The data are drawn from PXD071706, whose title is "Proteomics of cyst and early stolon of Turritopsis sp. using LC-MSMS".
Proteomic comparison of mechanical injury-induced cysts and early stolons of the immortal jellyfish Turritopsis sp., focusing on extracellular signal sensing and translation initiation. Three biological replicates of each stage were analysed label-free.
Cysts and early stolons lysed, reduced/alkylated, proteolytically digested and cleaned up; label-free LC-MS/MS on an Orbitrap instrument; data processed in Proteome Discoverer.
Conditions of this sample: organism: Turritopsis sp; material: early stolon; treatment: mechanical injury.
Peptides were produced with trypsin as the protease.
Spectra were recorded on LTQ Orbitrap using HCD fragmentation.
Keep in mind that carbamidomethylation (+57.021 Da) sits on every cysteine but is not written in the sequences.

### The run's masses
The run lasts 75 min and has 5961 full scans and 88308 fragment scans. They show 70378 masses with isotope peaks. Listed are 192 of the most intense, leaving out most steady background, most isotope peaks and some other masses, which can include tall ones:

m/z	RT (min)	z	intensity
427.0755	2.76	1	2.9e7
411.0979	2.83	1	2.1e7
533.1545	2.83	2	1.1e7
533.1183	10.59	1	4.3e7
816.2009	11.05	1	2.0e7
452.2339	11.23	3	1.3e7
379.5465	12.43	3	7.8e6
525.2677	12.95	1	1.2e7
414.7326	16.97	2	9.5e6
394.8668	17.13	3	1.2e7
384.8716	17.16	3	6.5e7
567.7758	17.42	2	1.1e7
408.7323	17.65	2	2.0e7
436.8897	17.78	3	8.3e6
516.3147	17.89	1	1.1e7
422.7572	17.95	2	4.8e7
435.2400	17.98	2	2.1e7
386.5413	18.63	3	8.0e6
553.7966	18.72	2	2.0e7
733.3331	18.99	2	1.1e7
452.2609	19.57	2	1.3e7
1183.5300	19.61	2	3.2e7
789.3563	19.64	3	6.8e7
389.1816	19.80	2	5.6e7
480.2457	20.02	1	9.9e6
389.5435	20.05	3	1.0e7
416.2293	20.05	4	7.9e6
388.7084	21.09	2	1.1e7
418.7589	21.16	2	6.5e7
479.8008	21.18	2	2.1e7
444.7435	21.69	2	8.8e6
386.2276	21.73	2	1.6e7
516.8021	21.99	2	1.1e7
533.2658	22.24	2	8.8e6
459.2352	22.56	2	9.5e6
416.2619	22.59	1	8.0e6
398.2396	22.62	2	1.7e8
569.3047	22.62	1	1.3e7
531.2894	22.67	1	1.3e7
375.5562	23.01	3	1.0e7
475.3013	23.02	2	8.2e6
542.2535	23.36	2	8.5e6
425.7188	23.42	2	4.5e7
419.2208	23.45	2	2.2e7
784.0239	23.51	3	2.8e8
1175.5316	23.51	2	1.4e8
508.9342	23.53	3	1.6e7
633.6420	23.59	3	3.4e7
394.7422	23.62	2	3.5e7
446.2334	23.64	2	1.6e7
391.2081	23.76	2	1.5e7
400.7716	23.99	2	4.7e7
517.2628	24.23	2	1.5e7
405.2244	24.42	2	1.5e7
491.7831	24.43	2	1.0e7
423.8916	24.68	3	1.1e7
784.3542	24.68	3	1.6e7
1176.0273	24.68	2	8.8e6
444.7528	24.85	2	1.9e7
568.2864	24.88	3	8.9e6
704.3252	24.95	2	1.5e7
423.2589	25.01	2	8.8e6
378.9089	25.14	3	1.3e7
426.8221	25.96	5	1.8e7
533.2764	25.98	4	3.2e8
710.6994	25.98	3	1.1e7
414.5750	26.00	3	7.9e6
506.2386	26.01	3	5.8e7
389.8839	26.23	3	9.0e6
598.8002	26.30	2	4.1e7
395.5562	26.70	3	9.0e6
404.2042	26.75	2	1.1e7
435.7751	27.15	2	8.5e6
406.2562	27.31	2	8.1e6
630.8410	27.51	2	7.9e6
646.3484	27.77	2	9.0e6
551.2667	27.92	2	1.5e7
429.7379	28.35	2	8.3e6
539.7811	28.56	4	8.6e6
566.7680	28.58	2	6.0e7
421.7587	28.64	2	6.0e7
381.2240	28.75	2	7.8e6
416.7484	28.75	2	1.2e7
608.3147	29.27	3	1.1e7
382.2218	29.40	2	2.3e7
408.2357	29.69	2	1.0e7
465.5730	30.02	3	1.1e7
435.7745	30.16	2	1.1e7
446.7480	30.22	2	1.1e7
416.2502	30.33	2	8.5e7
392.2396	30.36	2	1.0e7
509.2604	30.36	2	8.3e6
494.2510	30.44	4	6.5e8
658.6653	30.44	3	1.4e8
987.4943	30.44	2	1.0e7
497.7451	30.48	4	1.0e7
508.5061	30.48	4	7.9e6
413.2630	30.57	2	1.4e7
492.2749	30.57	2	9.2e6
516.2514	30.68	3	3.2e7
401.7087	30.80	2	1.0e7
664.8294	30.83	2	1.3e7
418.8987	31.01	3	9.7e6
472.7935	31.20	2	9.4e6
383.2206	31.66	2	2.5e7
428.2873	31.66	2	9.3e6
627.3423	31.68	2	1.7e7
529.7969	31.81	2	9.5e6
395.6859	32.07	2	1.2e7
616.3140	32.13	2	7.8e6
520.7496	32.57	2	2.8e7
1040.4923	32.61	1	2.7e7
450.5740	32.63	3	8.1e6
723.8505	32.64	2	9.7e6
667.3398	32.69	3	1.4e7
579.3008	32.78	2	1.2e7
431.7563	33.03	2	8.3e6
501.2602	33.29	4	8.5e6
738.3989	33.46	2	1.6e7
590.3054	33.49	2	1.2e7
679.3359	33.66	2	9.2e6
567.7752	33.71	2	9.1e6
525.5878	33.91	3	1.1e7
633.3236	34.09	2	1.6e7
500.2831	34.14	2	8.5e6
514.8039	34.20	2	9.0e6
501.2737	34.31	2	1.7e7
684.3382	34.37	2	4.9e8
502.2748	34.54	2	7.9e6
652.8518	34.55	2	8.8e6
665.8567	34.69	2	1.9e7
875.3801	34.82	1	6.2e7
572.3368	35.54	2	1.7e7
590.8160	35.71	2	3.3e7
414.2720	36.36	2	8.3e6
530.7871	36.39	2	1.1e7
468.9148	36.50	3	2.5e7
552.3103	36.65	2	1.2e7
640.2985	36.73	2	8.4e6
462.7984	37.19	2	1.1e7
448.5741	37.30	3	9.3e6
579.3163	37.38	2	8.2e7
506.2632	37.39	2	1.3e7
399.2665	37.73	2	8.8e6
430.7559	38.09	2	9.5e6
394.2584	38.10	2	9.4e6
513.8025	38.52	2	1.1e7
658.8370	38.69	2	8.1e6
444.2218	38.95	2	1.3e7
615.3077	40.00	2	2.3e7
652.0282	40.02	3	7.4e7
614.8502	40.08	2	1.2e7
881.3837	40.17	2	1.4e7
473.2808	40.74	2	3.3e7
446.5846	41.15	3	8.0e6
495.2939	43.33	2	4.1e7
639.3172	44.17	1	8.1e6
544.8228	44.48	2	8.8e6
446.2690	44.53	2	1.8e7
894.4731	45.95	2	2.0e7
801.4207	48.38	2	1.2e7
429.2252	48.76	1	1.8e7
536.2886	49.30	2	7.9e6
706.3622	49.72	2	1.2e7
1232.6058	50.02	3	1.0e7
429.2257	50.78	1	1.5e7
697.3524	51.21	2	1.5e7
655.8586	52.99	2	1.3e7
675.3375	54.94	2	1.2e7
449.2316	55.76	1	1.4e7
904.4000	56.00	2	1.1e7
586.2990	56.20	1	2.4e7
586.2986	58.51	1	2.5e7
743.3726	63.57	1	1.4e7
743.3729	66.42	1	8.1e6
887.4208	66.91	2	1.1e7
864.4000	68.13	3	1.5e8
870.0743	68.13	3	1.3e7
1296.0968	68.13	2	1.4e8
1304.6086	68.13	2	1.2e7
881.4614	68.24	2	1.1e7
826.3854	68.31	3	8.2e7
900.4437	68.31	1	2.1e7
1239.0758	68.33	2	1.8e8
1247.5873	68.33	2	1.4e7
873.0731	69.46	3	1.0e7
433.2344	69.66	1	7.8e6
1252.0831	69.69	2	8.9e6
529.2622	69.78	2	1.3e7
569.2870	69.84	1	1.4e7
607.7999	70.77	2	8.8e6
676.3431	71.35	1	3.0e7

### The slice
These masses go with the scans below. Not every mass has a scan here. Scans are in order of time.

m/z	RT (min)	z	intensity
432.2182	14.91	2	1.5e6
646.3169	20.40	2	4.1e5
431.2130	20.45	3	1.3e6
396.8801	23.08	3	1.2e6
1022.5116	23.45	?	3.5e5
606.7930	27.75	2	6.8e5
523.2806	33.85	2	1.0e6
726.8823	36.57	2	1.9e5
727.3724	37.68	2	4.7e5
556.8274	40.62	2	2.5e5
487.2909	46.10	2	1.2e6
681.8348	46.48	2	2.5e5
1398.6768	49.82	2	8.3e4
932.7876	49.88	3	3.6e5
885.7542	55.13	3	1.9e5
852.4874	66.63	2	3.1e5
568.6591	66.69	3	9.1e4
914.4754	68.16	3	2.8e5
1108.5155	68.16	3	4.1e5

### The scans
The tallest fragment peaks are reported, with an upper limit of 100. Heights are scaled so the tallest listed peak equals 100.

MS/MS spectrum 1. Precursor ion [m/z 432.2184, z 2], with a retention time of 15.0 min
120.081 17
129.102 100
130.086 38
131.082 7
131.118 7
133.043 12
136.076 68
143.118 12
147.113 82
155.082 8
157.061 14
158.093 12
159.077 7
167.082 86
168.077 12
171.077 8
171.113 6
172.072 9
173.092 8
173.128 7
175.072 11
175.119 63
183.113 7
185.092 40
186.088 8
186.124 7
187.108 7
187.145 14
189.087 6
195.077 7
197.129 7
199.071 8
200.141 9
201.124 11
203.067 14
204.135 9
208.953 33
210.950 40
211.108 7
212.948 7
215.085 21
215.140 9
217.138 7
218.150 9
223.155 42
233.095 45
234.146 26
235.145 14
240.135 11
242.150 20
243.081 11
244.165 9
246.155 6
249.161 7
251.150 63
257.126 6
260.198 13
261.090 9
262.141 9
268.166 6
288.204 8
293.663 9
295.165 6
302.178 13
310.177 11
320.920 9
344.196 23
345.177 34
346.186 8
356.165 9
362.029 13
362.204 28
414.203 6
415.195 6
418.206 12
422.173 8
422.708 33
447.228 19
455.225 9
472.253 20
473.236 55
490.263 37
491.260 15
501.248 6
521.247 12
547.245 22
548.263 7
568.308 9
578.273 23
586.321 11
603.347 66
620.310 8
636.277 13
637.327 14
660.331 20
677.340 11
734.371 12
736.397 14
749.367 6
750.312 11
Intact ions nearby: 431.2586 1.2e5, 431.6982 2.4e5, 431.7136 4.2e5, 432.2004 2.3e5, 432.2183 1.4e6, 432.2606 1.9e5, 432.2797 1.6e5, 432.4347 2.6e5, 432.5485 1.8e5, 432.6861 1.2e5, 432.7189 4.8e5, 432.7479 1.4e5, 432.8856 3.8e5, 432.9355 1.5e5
Assignments: 175.119 -> y1; 346.186 -> y3; 447.228 -> y4; 578.273 -> y5; 677.340 -> y6; 734.371 -> y7; 186.088 -> b2; 168.077 -> b2-H2O; 158.093 -> a2; 422.708 -> parent-H2O^2
Candidate: QGVMTNGR via the M+1 peak
Confidence: fairly high, 85%
Alternative assignments: EMLQQSK (very low, 10%)

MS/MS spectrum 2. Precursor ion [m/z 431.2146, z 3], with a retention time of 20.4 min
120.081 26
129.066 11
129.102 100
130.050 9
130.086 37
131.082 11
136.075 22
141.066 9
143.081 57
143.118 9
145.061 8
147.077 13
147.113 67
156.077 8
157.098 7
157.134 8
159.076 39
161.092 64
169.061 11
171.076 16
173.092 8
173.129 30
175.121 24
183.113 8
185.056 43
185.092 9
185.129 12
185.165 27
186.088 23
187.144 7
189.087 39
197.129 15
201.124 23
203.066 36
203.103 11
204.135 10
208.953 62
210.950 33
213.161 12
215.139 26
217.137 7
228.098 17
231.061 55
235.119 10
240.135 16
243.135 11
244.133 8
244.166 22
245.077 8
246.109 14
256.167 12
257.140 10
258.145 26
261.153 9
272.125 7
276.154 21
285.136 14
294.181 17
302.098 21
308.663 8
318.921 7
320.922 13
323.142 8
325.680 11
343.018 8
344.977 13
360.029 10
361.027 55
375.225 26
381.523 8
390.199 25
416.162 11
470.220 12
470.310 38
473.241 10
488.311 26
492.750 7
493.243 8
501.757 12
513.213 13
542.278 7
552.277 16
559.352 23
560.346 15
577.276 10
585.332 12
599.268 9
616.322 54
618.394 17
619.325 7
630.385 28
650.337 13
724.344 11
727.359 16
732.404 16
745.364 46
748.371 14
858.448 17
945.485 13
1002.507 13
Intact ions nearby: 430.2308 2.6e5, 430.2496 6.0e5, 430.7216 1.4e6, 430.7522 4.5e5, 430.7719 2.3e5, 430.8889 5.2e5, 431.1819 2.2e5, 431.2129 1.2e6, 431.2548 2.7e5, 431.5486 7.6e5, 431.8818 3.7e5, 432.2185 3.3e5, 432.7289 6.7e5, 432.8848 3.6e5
Assignments: 147.113 -> y1; 294.181 -> y2; 616.322 -> y5; 308.663 -> y5^2; 745.364 -> y6; 858.448 -> y7; 945.485 -> y8; 473.241 -> y8^2; 1002.507 -> y9; 501.757 -> y9^2; 552.277 -> y10^2; 189.087 -> b2; 129.102 -> y1-H2O; 130.086 -> y1-NH3; 542.278 -> y4-NH3; 727.359 -> y6-H2O; 492.750 -> y9-H2O^2; 493.243 -> y9-NH3^2; 171.076 -> b2-H2O; 272.125 -> b3-H2O; 161.092 -> a2; 228.098 -> int(TGS-H2O); 240.135 -> int(GSL-H2O); 246.109 -> int(TGS); 258.145 -> int(GSL); 120.081 -> immonium F
Candidate: STTGSLEGQHFK
Confidence: high, 99%

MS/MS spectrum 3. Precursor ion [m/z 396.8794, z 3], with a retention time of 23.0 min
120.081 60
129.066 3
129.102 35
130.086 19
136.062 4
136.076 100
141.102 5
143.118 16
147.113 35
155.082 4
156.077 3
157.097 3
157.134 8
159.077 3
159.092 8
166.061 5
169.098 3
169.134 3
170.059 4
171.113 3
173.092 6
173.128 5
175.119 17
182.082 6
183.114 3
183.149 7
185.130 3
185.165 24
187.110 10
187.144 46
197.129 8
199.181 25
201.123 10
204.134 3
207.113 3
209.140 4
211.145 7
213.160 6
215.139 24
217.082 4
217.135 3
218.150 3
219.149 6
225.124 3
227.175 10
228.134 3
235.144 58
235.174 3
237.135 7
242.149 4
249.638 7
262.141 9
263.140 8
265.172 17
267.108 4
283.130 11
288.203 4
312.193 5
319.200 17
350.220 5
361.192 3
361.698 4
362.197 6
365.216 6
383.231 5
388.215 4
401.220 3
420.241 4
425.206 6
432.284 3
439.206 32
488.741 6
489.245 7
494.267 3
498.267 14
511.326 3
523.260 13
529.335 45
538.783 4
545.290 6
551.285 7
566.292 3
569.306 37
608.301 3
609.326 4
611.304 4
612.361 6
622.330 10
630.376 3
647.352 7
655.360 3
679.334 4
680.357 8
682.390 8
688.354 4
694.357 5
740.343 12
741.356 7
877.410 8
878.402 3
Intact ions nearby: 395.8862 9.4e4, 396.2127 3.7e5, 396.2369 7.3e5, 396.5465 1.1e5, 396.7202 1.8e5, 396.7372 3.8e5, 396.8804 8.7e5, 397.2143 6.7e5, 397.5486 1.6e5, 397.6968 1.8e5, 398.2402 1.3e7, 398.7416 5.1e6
Assignments: 147.113 -> y1; 262.141 -> y2; 425.206 -> y3; 611.304 -> y5; 740.343 -> y6; 877.410 -> y7; 439.206 -> y7^2; 488.741 -> y8^2; 545.290 -> y9^2; 213.160 -> b2; 129.102 -> y1-H2O; 130.086 -> y1-NH3; 647.352 -> b6-H2O; 185.165 -> a2; 350.220 -> int(LVH); 136.076 -> immonium Y; 489.245 -> y8^2 M+1
Candidate: VLVHESVYDK
Confidence: high, 99%

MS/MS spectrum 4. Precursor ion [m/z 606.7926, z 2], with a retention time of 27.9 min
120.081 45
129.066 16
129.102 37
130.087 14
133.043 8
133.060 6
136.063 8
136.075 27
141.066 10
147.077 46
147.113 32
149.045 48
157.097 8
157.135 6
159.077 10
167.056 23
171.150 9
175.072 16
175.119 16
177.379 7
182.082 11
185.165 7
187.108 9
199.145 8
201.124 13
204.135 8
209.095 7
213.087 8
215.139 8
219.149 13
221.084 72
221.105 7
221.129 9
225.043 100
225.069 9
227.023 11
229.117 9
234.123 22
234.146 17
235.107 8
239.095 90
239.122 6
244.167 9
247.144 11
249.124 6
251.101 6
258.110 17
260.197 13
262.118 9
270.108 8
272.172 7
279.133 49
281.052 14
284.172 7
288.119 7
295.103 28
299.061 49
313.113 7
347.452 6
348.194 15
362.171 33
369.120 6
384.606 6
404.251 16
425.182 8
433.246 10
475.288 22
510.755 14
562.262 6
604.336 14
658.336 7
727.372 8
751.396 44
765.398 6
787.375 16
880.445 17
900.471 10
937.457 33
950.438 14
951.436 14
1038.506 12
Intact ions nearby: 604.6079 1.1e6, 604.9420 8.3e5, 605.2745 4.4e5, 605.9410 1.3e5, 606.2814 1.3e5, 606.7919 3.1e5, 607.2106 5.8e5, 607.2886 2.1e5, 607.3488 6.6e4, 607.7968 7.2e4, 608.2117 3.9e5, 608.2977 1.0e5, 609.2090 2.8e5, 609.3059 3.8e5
Assignments: 147.113 -> y1; 234.146 -> y2; 404.251 -> y4; 475.288 -> y5; 604.336 -> y6; 751.396 -> y7; 880.445 -> y8; 937.457 -> y9; 1038.506 -> y10; 175.072 -> b2; 129.102 -> y1-H2O; 130.087 -> y1-NH3; 510.755 -> y10-H2O^2; 258.110 -> b3-H2O; 147.077 -> a2; 270.108 -> int(TGE-H2O); 288.119 -> int(TGE); 120.081 -> immonium F
Candidate: SSTGEFEAGISK
Confidence: high, 99%

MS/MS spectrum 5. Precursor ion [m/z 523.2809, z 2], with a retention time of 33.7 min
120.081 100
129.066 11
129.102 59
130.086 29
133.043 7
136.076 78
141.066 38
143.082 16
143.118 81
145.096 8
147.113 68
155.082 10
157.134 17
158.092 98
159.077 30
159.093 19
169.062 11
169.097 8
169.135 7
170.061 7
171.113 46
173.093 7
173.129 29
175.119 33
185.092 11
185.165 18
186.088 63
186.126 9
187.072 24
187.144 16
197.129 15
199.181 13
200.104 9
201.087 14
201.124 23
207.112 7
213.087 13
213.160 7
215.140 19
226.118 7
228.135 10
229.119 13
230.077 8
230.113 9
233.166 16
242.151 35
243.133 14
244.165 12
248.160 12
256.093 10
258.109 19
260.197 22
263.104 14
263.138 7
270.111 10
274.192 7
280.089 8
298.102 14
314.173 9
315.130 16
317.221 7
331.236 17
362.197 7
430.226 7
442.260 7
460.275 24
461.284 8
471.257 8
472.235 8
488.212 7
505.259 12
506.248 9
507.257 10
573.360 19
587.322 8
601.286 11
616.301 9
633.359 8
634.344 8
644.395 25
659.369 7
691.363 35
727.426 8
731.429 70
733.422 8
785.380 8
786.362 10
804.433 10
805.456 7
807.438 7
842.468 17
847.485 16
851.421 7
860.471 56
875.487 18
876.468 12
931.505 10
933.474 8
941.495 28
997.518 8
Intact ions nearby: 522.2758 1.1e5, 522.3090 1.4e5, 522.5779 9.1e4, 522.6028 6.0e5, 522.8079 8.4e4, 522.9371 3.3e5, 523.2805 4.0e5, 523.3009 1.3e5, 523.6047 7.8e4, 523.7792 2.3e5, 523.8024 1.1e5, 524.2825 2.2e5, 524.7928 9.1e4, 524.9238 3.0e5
Assignments: 147.113 -> y1; 260.197 -> y2; 331.236 -> y3; 460.275 -> y4; 573.360 -> y5; 644.395 -> y6; 731.429 -> y7; 860.471 -> y8; 931.505 -> y9; 186.088 -> b2; 315.130 -> b3; 786.362 -> b8; 129.102 -> y1-H2O; 130.086 -> y1-NH3; 442.260 -> y4-H2O; 842.468 -> y8-H2O; 169.062 -> b2-NH3; 298.102 -> b3-NH3; 158.092 -> a2; 314.173 -> int(AIE)
Candidate: NAESAIEALK
Confidence: high, 99%

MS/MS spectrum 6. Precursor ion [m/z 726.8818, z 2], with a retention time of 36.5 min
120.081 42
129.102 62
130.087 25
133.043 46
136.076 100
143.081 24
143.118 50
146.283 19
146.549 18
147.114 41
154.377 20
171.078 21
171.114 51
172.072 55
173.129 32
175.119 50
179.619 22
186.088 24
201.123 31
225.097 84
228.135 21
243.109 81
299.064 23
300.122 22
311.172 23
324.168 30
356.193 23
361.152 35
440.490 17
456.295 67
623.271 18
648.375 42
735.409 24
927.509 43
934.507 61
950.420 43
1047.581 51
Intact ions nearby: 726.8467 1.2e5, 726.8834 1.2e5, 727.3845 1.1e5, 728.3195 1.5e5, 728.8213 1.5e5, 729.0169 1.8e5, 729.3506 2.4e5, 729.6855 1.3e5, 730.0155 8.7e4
Assignments: 147.114 -> y1; 648.375 -> y5; 735.409 -> y6; 934.507 -> y8; 1047.581 -> y9; 172.072 -> b2; 243.109 -> b3; 129.102 -> y1-H2O; 130.087 -> y1-NH3; 225.097 -> b3-H2O; 136.076 -> immonium Y
Candidate: GNAYLAQSPQLYK
Confidence: high, 99%

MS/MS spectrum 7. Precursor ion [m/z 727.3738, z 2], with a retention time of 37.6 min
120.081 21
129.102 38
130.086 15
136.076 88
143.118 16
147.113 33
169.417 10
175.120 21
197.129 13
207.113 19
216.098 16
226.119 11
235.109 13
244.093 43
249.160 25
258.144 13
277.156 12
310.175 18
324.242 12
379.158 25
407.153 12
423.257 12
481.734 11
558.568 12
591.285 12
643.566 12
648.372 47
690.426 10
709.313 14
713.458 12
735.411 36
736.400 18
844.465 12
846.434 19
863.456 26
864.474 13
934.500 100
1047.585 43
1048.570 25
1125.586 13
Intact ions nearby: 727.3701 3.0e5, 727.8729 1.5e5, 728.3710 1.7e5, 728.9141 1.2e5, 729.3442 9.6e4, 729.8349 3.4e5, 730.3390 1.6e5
Relative to scan 6, the neutral mass is about 0.98 Da heavier. Recurring here: scan 6's y1, y5, y6, y8 and y9. Shifted by that mass: scan 6's b3 to 244.093.
Assignments: 147.113 -> y1; 310.175 -> y2; 423.257 -> y3; 648.372 -> y5; 735.411 -> y6; 863.456 -> y7; 934.500 -> y8; 1047.585 -> y9; 244.093 -> b3; 407.153 -> b4; 591.285 -> b6; 129.102 -> y1-H2O; 130.086 -> y1-NH3; 846.434 -> y7-NH3; 216.098 -> a3; 379.158 -> a4; 207.113 -> int(AY-CO); 226.119 -> int(PQ); 235.109 -> int(AY); 249.160 -> int(YL-CO); 277.156 -> int(YL); 136.076 -> immonium Y
Candidate: GN[Deamidated]AYLAQSPQLYK
Confidence: high, 98%

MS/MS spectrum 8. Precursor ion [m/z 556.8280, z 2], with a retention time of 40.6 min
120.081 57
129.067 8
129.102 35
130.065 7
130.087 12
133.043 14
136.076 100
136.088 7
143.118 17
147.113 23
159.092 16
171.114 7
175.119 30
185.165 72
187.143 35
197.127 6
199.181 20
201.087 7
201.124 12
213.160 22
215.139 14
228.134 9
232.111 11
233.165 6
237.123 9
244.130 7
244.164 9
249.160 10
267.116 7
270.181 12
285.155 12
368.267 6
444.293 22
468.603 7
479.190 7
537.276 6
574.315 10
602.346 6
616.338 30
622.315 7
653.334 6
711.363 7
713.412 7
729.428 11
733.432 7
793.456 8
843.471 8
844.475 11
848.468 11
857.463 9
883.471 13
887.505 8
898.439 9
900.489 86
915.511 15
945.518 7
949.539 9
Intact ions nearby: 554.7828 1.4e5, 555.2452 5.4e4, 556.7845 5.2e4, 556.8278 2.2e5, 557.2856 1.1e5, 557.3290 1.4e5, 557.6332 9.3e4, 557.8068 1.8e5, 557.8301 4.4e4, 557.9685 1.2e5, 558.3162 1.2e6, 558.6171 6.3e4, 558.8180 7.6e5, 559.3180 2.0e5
Assignments: 175.119 -> y1; 444.293 -> y4; 616.338 -> y6; 729.428 -> y7; 843.471 -> y8; 900.489 -> y9; 213.160 -> b2; 270.181 -> b3; 883.471 -> y9-NH3; 185.165 -> a2; 285.155 -> int(IGN)
Candidate: VIGNLGDIGVR
Confidence: high, 99%

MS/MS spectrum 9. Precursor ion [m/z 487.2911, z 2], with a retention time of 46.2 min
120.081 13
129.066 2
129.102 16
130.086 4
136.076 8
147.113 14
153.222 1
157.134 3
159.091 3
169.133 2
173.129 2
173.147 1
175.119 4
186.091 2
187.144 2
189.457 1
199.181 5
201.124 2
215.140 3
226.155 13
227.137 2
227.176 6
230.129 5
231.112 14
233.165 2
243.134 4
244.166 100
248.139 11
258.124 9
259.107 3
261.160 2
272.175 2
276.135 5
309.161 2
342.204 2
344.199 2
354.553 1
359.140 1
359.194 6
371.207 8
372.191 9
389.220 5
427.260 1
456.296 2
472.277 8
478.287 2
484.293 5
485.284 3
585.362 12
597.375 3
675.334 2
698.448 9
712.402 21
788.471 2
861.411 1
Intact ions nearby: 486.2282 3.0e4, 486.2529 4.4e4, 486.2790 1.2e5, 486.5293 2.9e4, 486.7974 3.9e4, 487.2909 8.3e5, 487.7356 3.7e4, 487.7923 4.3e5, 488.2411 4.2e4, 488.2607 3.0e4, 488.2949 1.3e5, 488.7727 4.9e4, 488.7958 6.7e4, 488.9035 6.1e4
Assignments: 147.113 -> y1; 244.166 -> y2; 359.194 -> y3; 472.277 -> y4; 585.362 -> y5; 698.448 -> y6; 276.135 -> b2; 389.220 -> b3; 129.102 -> y1-H2O; 130.086 -> y1-NH3; 226.155 -> y2-H2O; 227.137 -> y2-NH3; 258.124 -> b2-H2O; 259.107 -> b2-NH3; 371.207 -> b3-H2O; 372.191 -> b3-NH3; 484.293 -> b4-H2O; 597.375 -> b5-H2O; 712.402 -> b6-H2O; 248.139 -> a2; 478.287 -> parent-H2O^2; 199.181 -> int(LL-CO); 227.176 -> int(LL); 233.165 -> int(FL-CO); 261.160 -> int(FL); 342.204 -> int(LLD); 120.081 -> immonium F
Candidate: QFLLLDPK
Confidence: high, 99%

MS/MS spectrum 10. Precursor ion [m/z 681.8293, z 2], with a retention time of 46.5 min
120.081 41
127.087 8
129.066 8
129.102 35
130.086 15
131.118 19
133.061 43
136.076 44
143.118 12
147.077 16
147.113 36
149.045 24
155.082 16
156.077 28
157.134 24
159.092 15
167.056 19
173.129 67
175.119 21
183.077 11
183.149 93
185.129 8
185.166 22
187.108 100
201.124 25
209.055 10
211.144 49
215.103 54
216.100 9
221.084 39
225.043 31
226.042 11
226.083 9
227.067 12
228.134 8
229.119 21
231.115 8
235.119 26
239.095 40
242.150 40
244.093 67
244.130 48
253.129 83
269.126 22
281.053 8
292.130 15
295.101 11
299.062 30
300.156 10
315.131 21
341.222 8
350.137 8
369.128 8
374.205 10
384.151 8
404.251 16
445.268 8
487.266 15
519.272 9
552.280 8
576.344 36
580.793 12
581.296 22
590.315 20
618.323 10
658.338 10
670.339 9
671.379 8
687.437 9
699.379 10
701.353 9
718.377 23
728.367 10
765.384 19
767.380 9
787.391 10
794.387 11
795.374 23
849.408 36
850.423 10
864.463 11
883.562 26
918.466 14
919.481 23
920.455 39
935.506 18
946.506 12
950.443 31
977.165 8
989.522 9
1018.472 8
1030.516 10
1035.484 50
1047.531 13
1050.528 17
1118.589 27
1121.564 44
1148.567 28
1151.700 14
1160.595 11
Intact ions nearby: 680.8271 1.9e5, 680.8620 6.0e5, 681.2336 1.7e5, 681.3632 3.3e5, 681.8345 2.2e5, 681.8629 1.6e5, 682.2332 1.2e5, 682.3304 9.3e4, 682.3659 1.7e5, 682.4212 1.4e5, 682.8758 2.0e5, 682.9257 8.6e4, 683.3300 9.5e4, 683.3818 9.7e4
Assignments: 147.113 -> y1; 404.251 -> y4; 519.272 -> y5; 590.315 -> y6; 718.377 -> y7; 849.408 -> y8; 920.455 -> y9; 1035.484 -> y10; 1148.567 -> y11; 215.103 -> b2; 129.102 -> y1-H2O; 130.086 -> y1-NH3; 701.353 -> y7-NH3; 187.108 -> a2
Candidate: DVLDAMQADSGIK
Confidence: high, 99%

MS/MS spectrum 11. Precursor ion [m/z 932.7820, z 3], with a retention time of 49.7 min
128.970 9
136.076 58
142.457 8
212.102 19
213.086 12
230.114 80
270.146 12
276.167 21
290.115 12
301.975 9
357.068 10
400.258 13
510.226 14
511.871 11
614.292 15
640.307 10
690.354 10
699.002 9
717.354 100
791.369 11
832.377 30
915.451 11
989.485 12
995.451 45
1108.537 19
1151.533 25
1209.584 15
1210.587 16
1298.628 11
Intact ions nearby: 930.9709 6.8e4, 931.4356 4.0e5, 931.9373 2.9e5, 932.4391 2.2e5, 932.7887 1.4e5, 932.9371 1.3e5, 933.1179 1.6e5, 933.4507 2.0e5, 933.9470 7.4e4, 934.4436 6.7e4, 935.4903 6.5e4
Assignments: 276.167 -> y2; 717.354 -> y6; 832.377 -> y7; 995.451 -> y8; 1108.537 -> y9; 1209.584 -> y10; 270.146 -> b3; 213.086 -> int(DP); 230.114 -> int(QT); 136.076 -> immonium Y; 1210.587 -> y10 M+1
Candidate: APTLPEVNAGASTSYQTLYDPQTDTR
Confidence: fairly high, 90%

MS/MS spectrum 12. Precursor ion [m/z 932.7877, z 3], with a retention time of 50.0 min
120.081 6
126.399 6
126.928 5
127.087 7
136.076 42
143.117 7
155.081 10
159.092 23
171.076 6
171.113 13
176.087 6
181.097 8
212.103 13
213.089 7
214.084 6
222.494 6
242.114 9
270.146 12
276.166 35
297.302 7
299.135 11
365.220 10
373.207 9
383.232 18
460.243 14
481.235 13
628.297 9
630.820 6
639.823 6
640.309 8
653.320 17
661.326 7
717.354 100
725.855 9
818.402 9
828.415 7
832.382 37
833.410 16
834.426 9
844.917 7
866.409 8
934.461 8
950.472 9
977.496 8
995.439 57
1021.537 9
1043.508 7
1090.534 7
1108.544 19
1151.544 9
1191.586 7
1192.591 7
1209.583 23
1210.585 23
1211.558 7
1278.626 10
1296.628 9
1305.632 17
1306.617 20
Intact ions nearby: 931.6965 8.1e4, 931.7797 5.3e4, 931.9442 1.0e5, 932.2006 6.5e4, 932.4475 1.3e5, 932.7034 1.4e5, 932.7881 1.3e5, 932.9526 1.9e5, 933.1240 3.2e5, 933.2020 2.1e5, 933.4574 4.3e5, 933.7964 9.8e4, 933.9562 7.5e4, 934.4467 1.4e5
The same precursor as scan 11 and at about the same time. Recurring here: scan 11's b3, y2, y6, y7, y8 and y10.
Assignments: 276.166 -> y2; 717.354 -> y6; 832.382 -> y7; 995.439 -> y8; 1209.583 -> y10; 270.146 -> b3; 383.232 -> b4; 1021.537 -> b11; 1108.544 -> b12; 1296.628 -> b14; 1305.632 -> y24-H2O^2; 365.220 -> b4-H2O; 1090.534 -> b12-H2O; 1191.586 -> b13-H2O; 1192.591 -> b13-NH3; 1278.626 -> b14-H2O; 213.089 -> int(DP); 136.076 -> immonium Y; 1210.585 -> y10 M+1
Candidate: APTLPEVNAGASTSYQTLYDPQTDTR
Confidence: fairly high, 90%

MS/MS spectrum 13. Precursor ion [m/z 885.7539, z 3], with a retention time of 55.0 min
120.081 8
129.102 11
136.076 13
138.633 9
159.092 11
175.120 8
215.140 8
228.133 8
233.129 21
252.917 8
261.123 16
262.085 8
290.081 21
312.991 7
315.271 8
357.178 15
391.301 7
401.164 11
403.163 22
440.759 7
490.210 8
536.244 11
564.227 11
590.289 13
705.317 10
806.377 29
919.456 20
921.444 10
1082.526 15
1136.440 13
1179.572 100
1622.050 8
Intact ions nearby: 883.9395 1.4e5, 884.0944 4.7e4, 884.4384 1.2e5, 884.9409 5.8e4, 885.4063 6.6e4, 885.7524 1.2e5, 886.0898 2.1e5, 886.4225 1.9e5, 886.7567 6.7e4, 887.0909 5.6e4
Assignments: 705.317 -> y7; 806.377 -> y8; 919.456 -> y9; 1082.526 -> y10; 1179.572 -> y11; 590.289 -> y11^2; 290.081 -> b2; 403.163 -> b3; 1136.440 -> b10; 129.102 -> y1-H2O; 262.085 -> a2; 215.140 -> int(LT); 228.133 -> int(IN); 233.129 -> int(PY-CO); 261.123 -> int(PY); 136.076 -> immonium Y
Candidate: CELSSSQQTDINLPYLTMDASGPK
Confidence: fairly high, 90%

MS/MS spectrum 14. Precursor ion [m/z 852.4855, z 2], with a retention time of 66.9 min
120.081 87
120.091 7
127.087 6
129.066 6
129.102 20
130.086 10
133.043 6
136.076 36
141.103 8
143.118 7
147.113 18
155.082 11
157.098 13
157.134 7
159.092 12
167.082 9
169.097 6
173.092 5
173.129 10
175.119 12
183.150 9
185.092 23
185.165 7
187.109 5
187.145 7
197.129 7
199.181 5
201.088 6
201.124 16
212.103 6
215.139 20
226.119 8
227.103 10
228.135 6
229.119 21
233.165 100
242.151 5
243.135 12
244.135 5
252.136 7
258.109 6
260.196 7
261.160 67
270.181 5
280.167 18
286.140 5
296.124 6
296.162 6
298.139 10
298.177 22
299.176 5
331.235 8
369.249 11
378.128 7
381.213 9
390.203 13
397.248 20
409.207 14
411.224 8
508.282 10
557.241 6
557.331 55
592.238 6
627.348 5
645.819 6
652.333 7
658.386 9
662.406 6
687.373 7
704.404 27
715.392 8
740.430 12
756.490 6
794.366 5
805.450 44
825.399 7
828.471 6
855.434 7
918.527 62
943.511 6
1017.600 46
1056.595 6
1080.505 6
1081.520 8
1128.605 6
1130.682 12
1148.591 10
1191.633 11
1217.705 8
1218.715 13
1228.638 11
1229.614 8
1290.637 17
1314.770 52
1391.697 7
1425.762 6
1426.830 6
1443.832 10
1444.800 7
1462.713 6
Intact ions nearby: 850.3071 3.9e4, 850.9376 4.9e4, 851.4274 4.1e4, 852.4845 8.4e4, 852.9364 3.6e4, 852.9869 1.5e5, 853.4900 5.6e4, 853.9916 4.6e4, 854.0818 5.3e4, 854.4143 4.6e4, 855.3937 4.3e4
Assignments: 147.113 -> y1; 260.196 -> y2; 331.235 -> y3; 557.331 -> y5; 704.404 -> y6; 805.450 -> y7; 918.527 -> y8; 1017.600 -> y9; 1130.682 -> y10; 1217.705 -> y11; 1314.770 -> y12; 1443.832 -> y13; 261.160 -> b2; 390.203 -> b3; 687.373 -> b6; 129.102 -> y1-H2O; 130.086 -> y1-NH3; 233.165 -> a2; 157.098 -> int(PS-CO); 167.082 -> int(PS-H2O); 173.092 -> int(EA-CO); 173.129 -> int(SL-CO); 185.092 -> int(PS); 187.145 -> int(LT-CO); 197.129 -> int(LT-H2O); 201.088 -> int(EA); 201.124 -> int(SL); 215.139 -> int(LT); 227.103 -> int(EP); 243.135 -> int(LE); 280.167 -> int(PSL-H2O); 298.139 -> int(PEA); 298.177 -> int(PSL); 397.248 -> int(PSLV); 411.224 -> int(PEAI); 120.081 -> immonium F
Candidate: FLEPSLVLTFPEAIK
Confidence: high, 99%

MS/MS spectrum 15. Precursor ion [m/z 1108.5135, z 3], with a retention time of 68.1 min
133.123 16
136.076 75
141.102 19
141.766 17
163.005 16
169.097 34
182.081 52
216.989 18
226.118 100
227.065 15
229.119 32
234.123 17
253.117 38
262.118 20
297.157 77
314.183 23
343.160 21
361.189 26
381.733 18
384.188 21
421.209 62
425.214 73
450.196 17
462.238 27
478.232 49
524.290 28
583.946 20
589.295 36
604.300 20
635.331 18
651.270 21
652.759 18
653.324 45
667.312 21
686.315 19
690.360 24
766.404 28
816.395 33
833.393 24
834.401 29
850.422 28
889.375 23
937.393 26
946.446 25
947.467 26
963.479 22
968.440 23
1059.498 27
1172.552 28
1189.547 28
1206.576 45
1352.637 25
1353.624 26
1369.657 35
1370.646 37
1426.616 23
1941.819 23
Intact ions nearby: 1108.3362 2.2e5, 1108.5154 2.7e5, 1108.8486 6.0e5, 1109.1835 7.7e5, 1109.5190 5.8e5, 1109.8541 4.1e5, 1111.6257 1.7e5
Assignments: 182.081 -> y1; 253.117 -> y2; 421.209 -> y4; 478.232 -> y5; 229.119 -> b2; 343.160 -> b3; 589.295 -> b5; 850.422 -> b7; 963.479 -> b8; 1206.576 -> b10; 1369.657 -> b11; 686.315 -> b6-NH3; 833.393 -> b7-NH3; 1189.547 -> b10-NH3; 1352.637 -> b11-NH3; 226.118 -> int(GPA); 297.157 -> int(PQA); 361.189 -> int(NFV); 425.214 -> int(PQAQ); 653.324 -> int(PQAQVE); 136.076 -> immonium Y
Candidate: LDNFVNFLNEYPQAQVEITGYTDSSGPAAY
Confidence: fairly high, 90%

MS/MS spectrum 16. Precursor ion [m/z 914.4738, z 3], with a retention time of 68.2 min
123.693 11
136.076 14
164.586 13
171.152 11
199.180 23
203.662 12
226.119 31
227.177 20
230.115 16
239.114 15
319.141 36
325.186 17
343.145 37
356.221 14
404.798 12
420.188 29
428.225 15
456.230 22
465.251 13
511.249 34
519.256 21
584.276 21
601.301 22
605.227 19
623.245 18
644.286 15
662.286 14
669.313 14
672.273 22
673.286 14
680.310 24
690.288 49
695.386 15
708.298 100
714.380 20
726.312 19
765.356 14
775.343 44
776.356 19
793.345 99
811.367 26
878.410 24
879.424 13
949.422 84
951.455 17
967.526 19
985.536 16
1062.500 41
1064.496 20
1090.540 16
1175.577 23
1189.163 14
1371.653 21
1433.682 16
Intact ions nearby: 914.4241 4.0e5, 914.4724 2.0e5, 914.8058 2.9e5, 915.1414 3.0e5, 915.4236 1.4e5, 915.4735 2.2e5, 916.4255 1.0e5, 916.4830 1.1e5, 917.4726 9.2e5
Assignments: 319.141 -> y2; 420.188 -> y3; 519.256 -> y4; 949.422 -> y8; 1062.500 -> y9; 1175.577 -> y10; 227.177 -> b2; 356.221 -> b3; 601.301 -> b5; 714.380 -> b6; 985.536 -> b9; 584.276 -> b5-NH3; 967.526 -> b9-H2O; 199.180 -> a2; 325.186 -> int(PQV); 511.249 -> int(PQVAD); 136.076 -> immonium Y
Candidate: LLEMNLLSAPQVADAILGNQMVTHY
Confidence: fairly high, 90%

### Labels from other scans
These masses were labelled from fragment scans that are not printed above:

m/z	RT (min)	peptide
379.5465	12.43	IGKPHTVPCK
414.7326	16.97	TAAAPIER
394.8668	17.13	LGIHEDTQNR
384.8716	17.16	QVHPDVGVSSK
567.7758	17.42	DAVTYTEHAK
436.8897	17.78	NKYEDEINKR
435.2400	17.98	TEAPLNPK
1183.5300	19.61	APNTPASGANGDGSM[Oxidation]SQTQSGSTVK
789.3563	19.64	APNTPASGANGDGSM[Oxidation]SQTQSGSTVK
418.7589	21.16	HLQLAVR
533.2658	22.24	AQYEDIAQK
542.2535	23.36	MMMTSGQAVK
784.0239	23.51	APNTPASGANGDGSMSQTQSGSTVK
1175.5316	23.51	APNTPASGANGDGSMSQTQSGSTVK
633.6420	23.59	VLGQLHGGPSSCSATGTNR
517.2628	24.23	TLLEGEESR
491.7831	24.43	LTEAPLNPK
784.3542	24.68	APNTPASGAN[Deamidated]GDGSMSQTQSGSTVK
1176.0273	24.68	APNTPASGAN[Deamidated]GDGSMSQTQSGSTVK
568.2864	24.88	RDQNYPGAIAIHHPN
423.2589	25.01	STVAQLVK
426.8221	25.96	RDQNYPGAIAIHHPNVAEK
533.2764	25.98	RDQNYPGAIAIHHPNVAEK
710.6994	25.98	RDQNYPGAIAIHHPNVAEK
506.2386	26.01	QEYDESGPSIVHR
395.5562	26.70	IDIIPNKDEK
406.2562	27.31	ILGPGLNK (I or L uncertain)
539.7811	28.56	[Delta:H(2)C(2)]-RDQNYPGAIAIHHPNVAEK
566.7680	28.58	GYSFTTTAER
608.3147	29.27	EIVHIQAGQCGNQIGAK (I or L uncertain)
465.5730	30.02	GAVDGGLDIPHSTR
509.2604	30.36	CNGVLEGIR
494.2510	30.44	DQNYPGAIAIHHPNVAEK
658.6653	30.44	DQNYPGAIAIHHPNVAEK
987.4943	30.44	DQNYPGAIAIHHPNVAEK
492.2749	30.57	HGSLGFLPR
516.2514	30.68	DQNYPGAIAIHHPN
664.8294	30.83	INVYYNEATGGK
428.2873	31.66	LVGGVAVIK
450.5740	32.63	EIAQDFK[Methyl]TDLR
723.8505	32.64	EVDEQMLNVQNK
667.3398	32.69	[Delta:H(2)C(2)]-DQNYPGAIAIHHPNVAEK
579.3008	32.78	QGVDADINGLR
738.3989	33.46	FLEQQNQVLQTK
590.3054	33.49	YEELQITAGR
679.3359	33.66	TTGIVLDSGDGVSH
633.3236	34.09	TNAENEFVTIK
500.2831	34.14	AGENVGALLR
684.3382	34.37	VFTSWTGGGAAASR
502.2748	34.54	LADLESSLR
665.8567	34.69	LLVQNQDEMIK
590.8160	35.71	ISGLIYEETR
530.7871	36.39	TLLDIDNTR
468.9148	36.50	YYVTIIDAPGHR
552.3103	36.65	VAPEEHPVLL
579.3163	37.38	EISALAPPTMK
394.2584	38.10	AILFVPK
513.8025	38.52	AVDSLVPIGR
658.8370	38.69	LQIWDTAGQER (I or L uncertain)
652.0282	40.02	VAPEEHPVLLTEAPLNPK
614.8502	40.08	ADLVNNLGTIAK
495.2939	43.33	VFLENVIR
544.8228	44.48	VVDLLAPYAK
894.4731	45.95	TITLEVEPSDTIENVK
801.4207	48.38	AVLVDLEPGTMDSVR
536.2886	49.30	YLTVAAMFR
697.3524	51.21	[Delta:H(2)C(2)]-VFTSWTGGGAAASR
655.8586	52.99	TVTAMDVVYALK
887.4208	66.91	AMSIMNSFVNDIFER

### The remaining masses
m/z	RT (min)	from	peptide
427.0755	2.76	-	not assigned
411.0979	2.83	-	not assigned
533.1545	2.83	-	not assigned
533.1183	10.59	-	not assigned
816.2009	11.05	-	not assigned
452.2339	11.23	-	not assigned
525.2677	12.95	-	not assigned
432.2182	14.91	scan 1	QGVMTNGR via the M+1 peak
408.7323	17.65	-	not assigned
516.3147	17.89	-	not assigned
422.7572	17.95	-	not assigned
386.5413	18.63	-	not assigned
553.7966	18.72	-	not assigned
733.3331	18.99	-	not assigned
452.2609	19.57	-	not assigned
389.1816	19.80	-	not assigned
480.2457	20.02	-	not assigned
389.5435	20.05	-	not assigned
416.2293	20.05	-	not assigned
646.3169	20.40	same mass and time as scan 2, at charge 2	STTGSLEGQHFK
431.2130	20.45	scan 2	STTGSLEGQHFK
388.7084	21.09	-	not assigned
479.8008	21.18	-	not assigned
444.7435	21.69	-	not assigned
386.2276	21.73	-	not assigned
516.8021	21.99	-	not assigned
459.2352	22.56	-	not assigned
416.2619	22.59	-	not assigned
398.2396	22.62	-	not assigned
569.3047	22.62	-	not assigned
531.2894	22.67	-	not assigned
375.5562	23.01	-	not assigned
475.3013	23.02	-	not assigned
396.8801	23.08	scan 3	VLVHESVYDK
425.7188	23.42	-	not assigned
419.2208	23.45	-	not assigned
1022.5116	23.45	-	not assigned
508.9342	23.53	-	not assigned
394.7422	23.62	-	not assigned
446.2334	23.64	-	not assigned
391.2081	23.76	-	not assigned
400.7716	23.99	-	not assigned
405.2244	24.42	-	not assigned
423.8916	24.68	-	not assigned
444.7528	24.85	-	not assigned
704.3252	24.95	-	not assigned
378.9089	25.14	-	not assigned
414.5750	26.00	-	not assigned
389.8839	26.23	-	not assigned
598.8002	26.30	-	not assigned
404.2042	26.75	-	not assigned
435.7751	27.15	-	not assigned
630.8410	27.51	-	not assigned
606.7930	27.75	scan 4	SSTGEFEAGISK
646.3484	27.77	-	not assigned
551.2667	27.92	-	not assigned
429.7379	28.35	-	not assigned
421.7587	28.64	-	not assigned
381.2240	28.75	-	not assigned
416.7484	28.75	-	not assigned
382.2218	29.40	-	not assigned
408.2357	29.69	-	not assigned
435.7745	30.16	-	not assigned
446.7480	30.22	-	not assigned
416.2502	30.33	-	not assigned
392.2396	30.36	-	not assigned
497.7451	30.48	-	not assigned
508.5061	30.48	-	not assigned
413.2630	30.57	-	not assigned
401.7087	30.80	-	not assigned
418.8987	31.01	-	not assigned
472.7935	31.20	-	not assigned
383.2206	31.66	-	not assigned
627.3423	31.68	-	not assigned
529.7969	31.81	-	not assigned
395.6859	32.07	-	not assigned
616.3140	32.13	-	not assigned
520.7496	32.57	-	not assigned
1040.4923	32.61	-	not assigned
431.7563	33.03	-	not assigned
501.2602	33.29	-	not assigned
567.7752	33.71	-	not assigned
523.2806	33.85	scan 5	NAESAIEALK
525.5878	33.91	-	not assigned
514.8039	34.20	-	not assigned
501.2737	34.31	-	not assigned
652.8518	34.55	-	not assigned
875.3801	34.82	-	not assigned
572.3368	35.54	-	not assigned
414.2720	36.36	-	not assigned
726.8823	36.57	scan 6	GNAYLAQSPQLYK
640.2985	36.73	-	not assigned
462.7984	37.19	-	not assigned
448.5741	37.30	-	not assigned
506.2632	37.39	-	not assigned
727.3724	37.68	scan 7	GN[Deamidated]AYLAQSPQLYK
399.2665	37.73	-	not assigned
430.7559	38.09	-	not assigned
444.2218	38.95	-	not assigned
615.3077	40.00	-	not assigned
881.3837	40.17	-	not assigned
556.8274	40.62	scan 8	VIGNLGDIGVR
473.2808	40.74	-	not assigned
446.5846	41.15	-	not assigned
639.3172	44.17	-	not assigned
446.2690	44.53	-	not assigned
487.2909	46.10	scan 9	QFLLLDPK
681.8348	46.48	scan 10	DVLDAMQADSGIK
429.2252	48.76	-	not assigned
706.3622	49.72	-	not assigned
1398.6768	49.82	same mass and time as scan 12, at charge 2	APTLPEVNAGASTSYQTLYDPQTDTR
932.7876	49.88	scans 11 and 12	APTLPEVNAGASTSYQTLYDPQTDTR
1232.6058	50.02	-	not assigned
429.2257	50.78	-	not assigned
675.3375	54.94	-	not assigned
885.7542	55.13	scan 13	CELSSSQQTDINLPYLTMDASGPK
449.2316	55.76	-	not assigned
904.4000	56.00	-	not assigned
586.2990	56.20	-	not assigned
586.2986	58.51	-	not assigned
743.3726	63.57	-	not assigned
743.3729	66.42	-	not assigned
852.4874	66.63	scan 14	FLEPSLVLTFPEAIK
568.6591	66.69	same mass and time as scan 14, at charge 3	FLEPSLVLTFPEAIK
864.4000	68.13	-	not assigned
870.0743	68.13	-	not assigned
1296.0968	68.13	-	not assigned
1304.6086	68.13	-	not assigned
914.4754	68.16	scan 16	LLEMNLLSAPQVADAILGNQMVTHY
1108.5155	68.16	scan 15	LDNFVNFLNEYPQAQVEITGYTDSSGPAAY
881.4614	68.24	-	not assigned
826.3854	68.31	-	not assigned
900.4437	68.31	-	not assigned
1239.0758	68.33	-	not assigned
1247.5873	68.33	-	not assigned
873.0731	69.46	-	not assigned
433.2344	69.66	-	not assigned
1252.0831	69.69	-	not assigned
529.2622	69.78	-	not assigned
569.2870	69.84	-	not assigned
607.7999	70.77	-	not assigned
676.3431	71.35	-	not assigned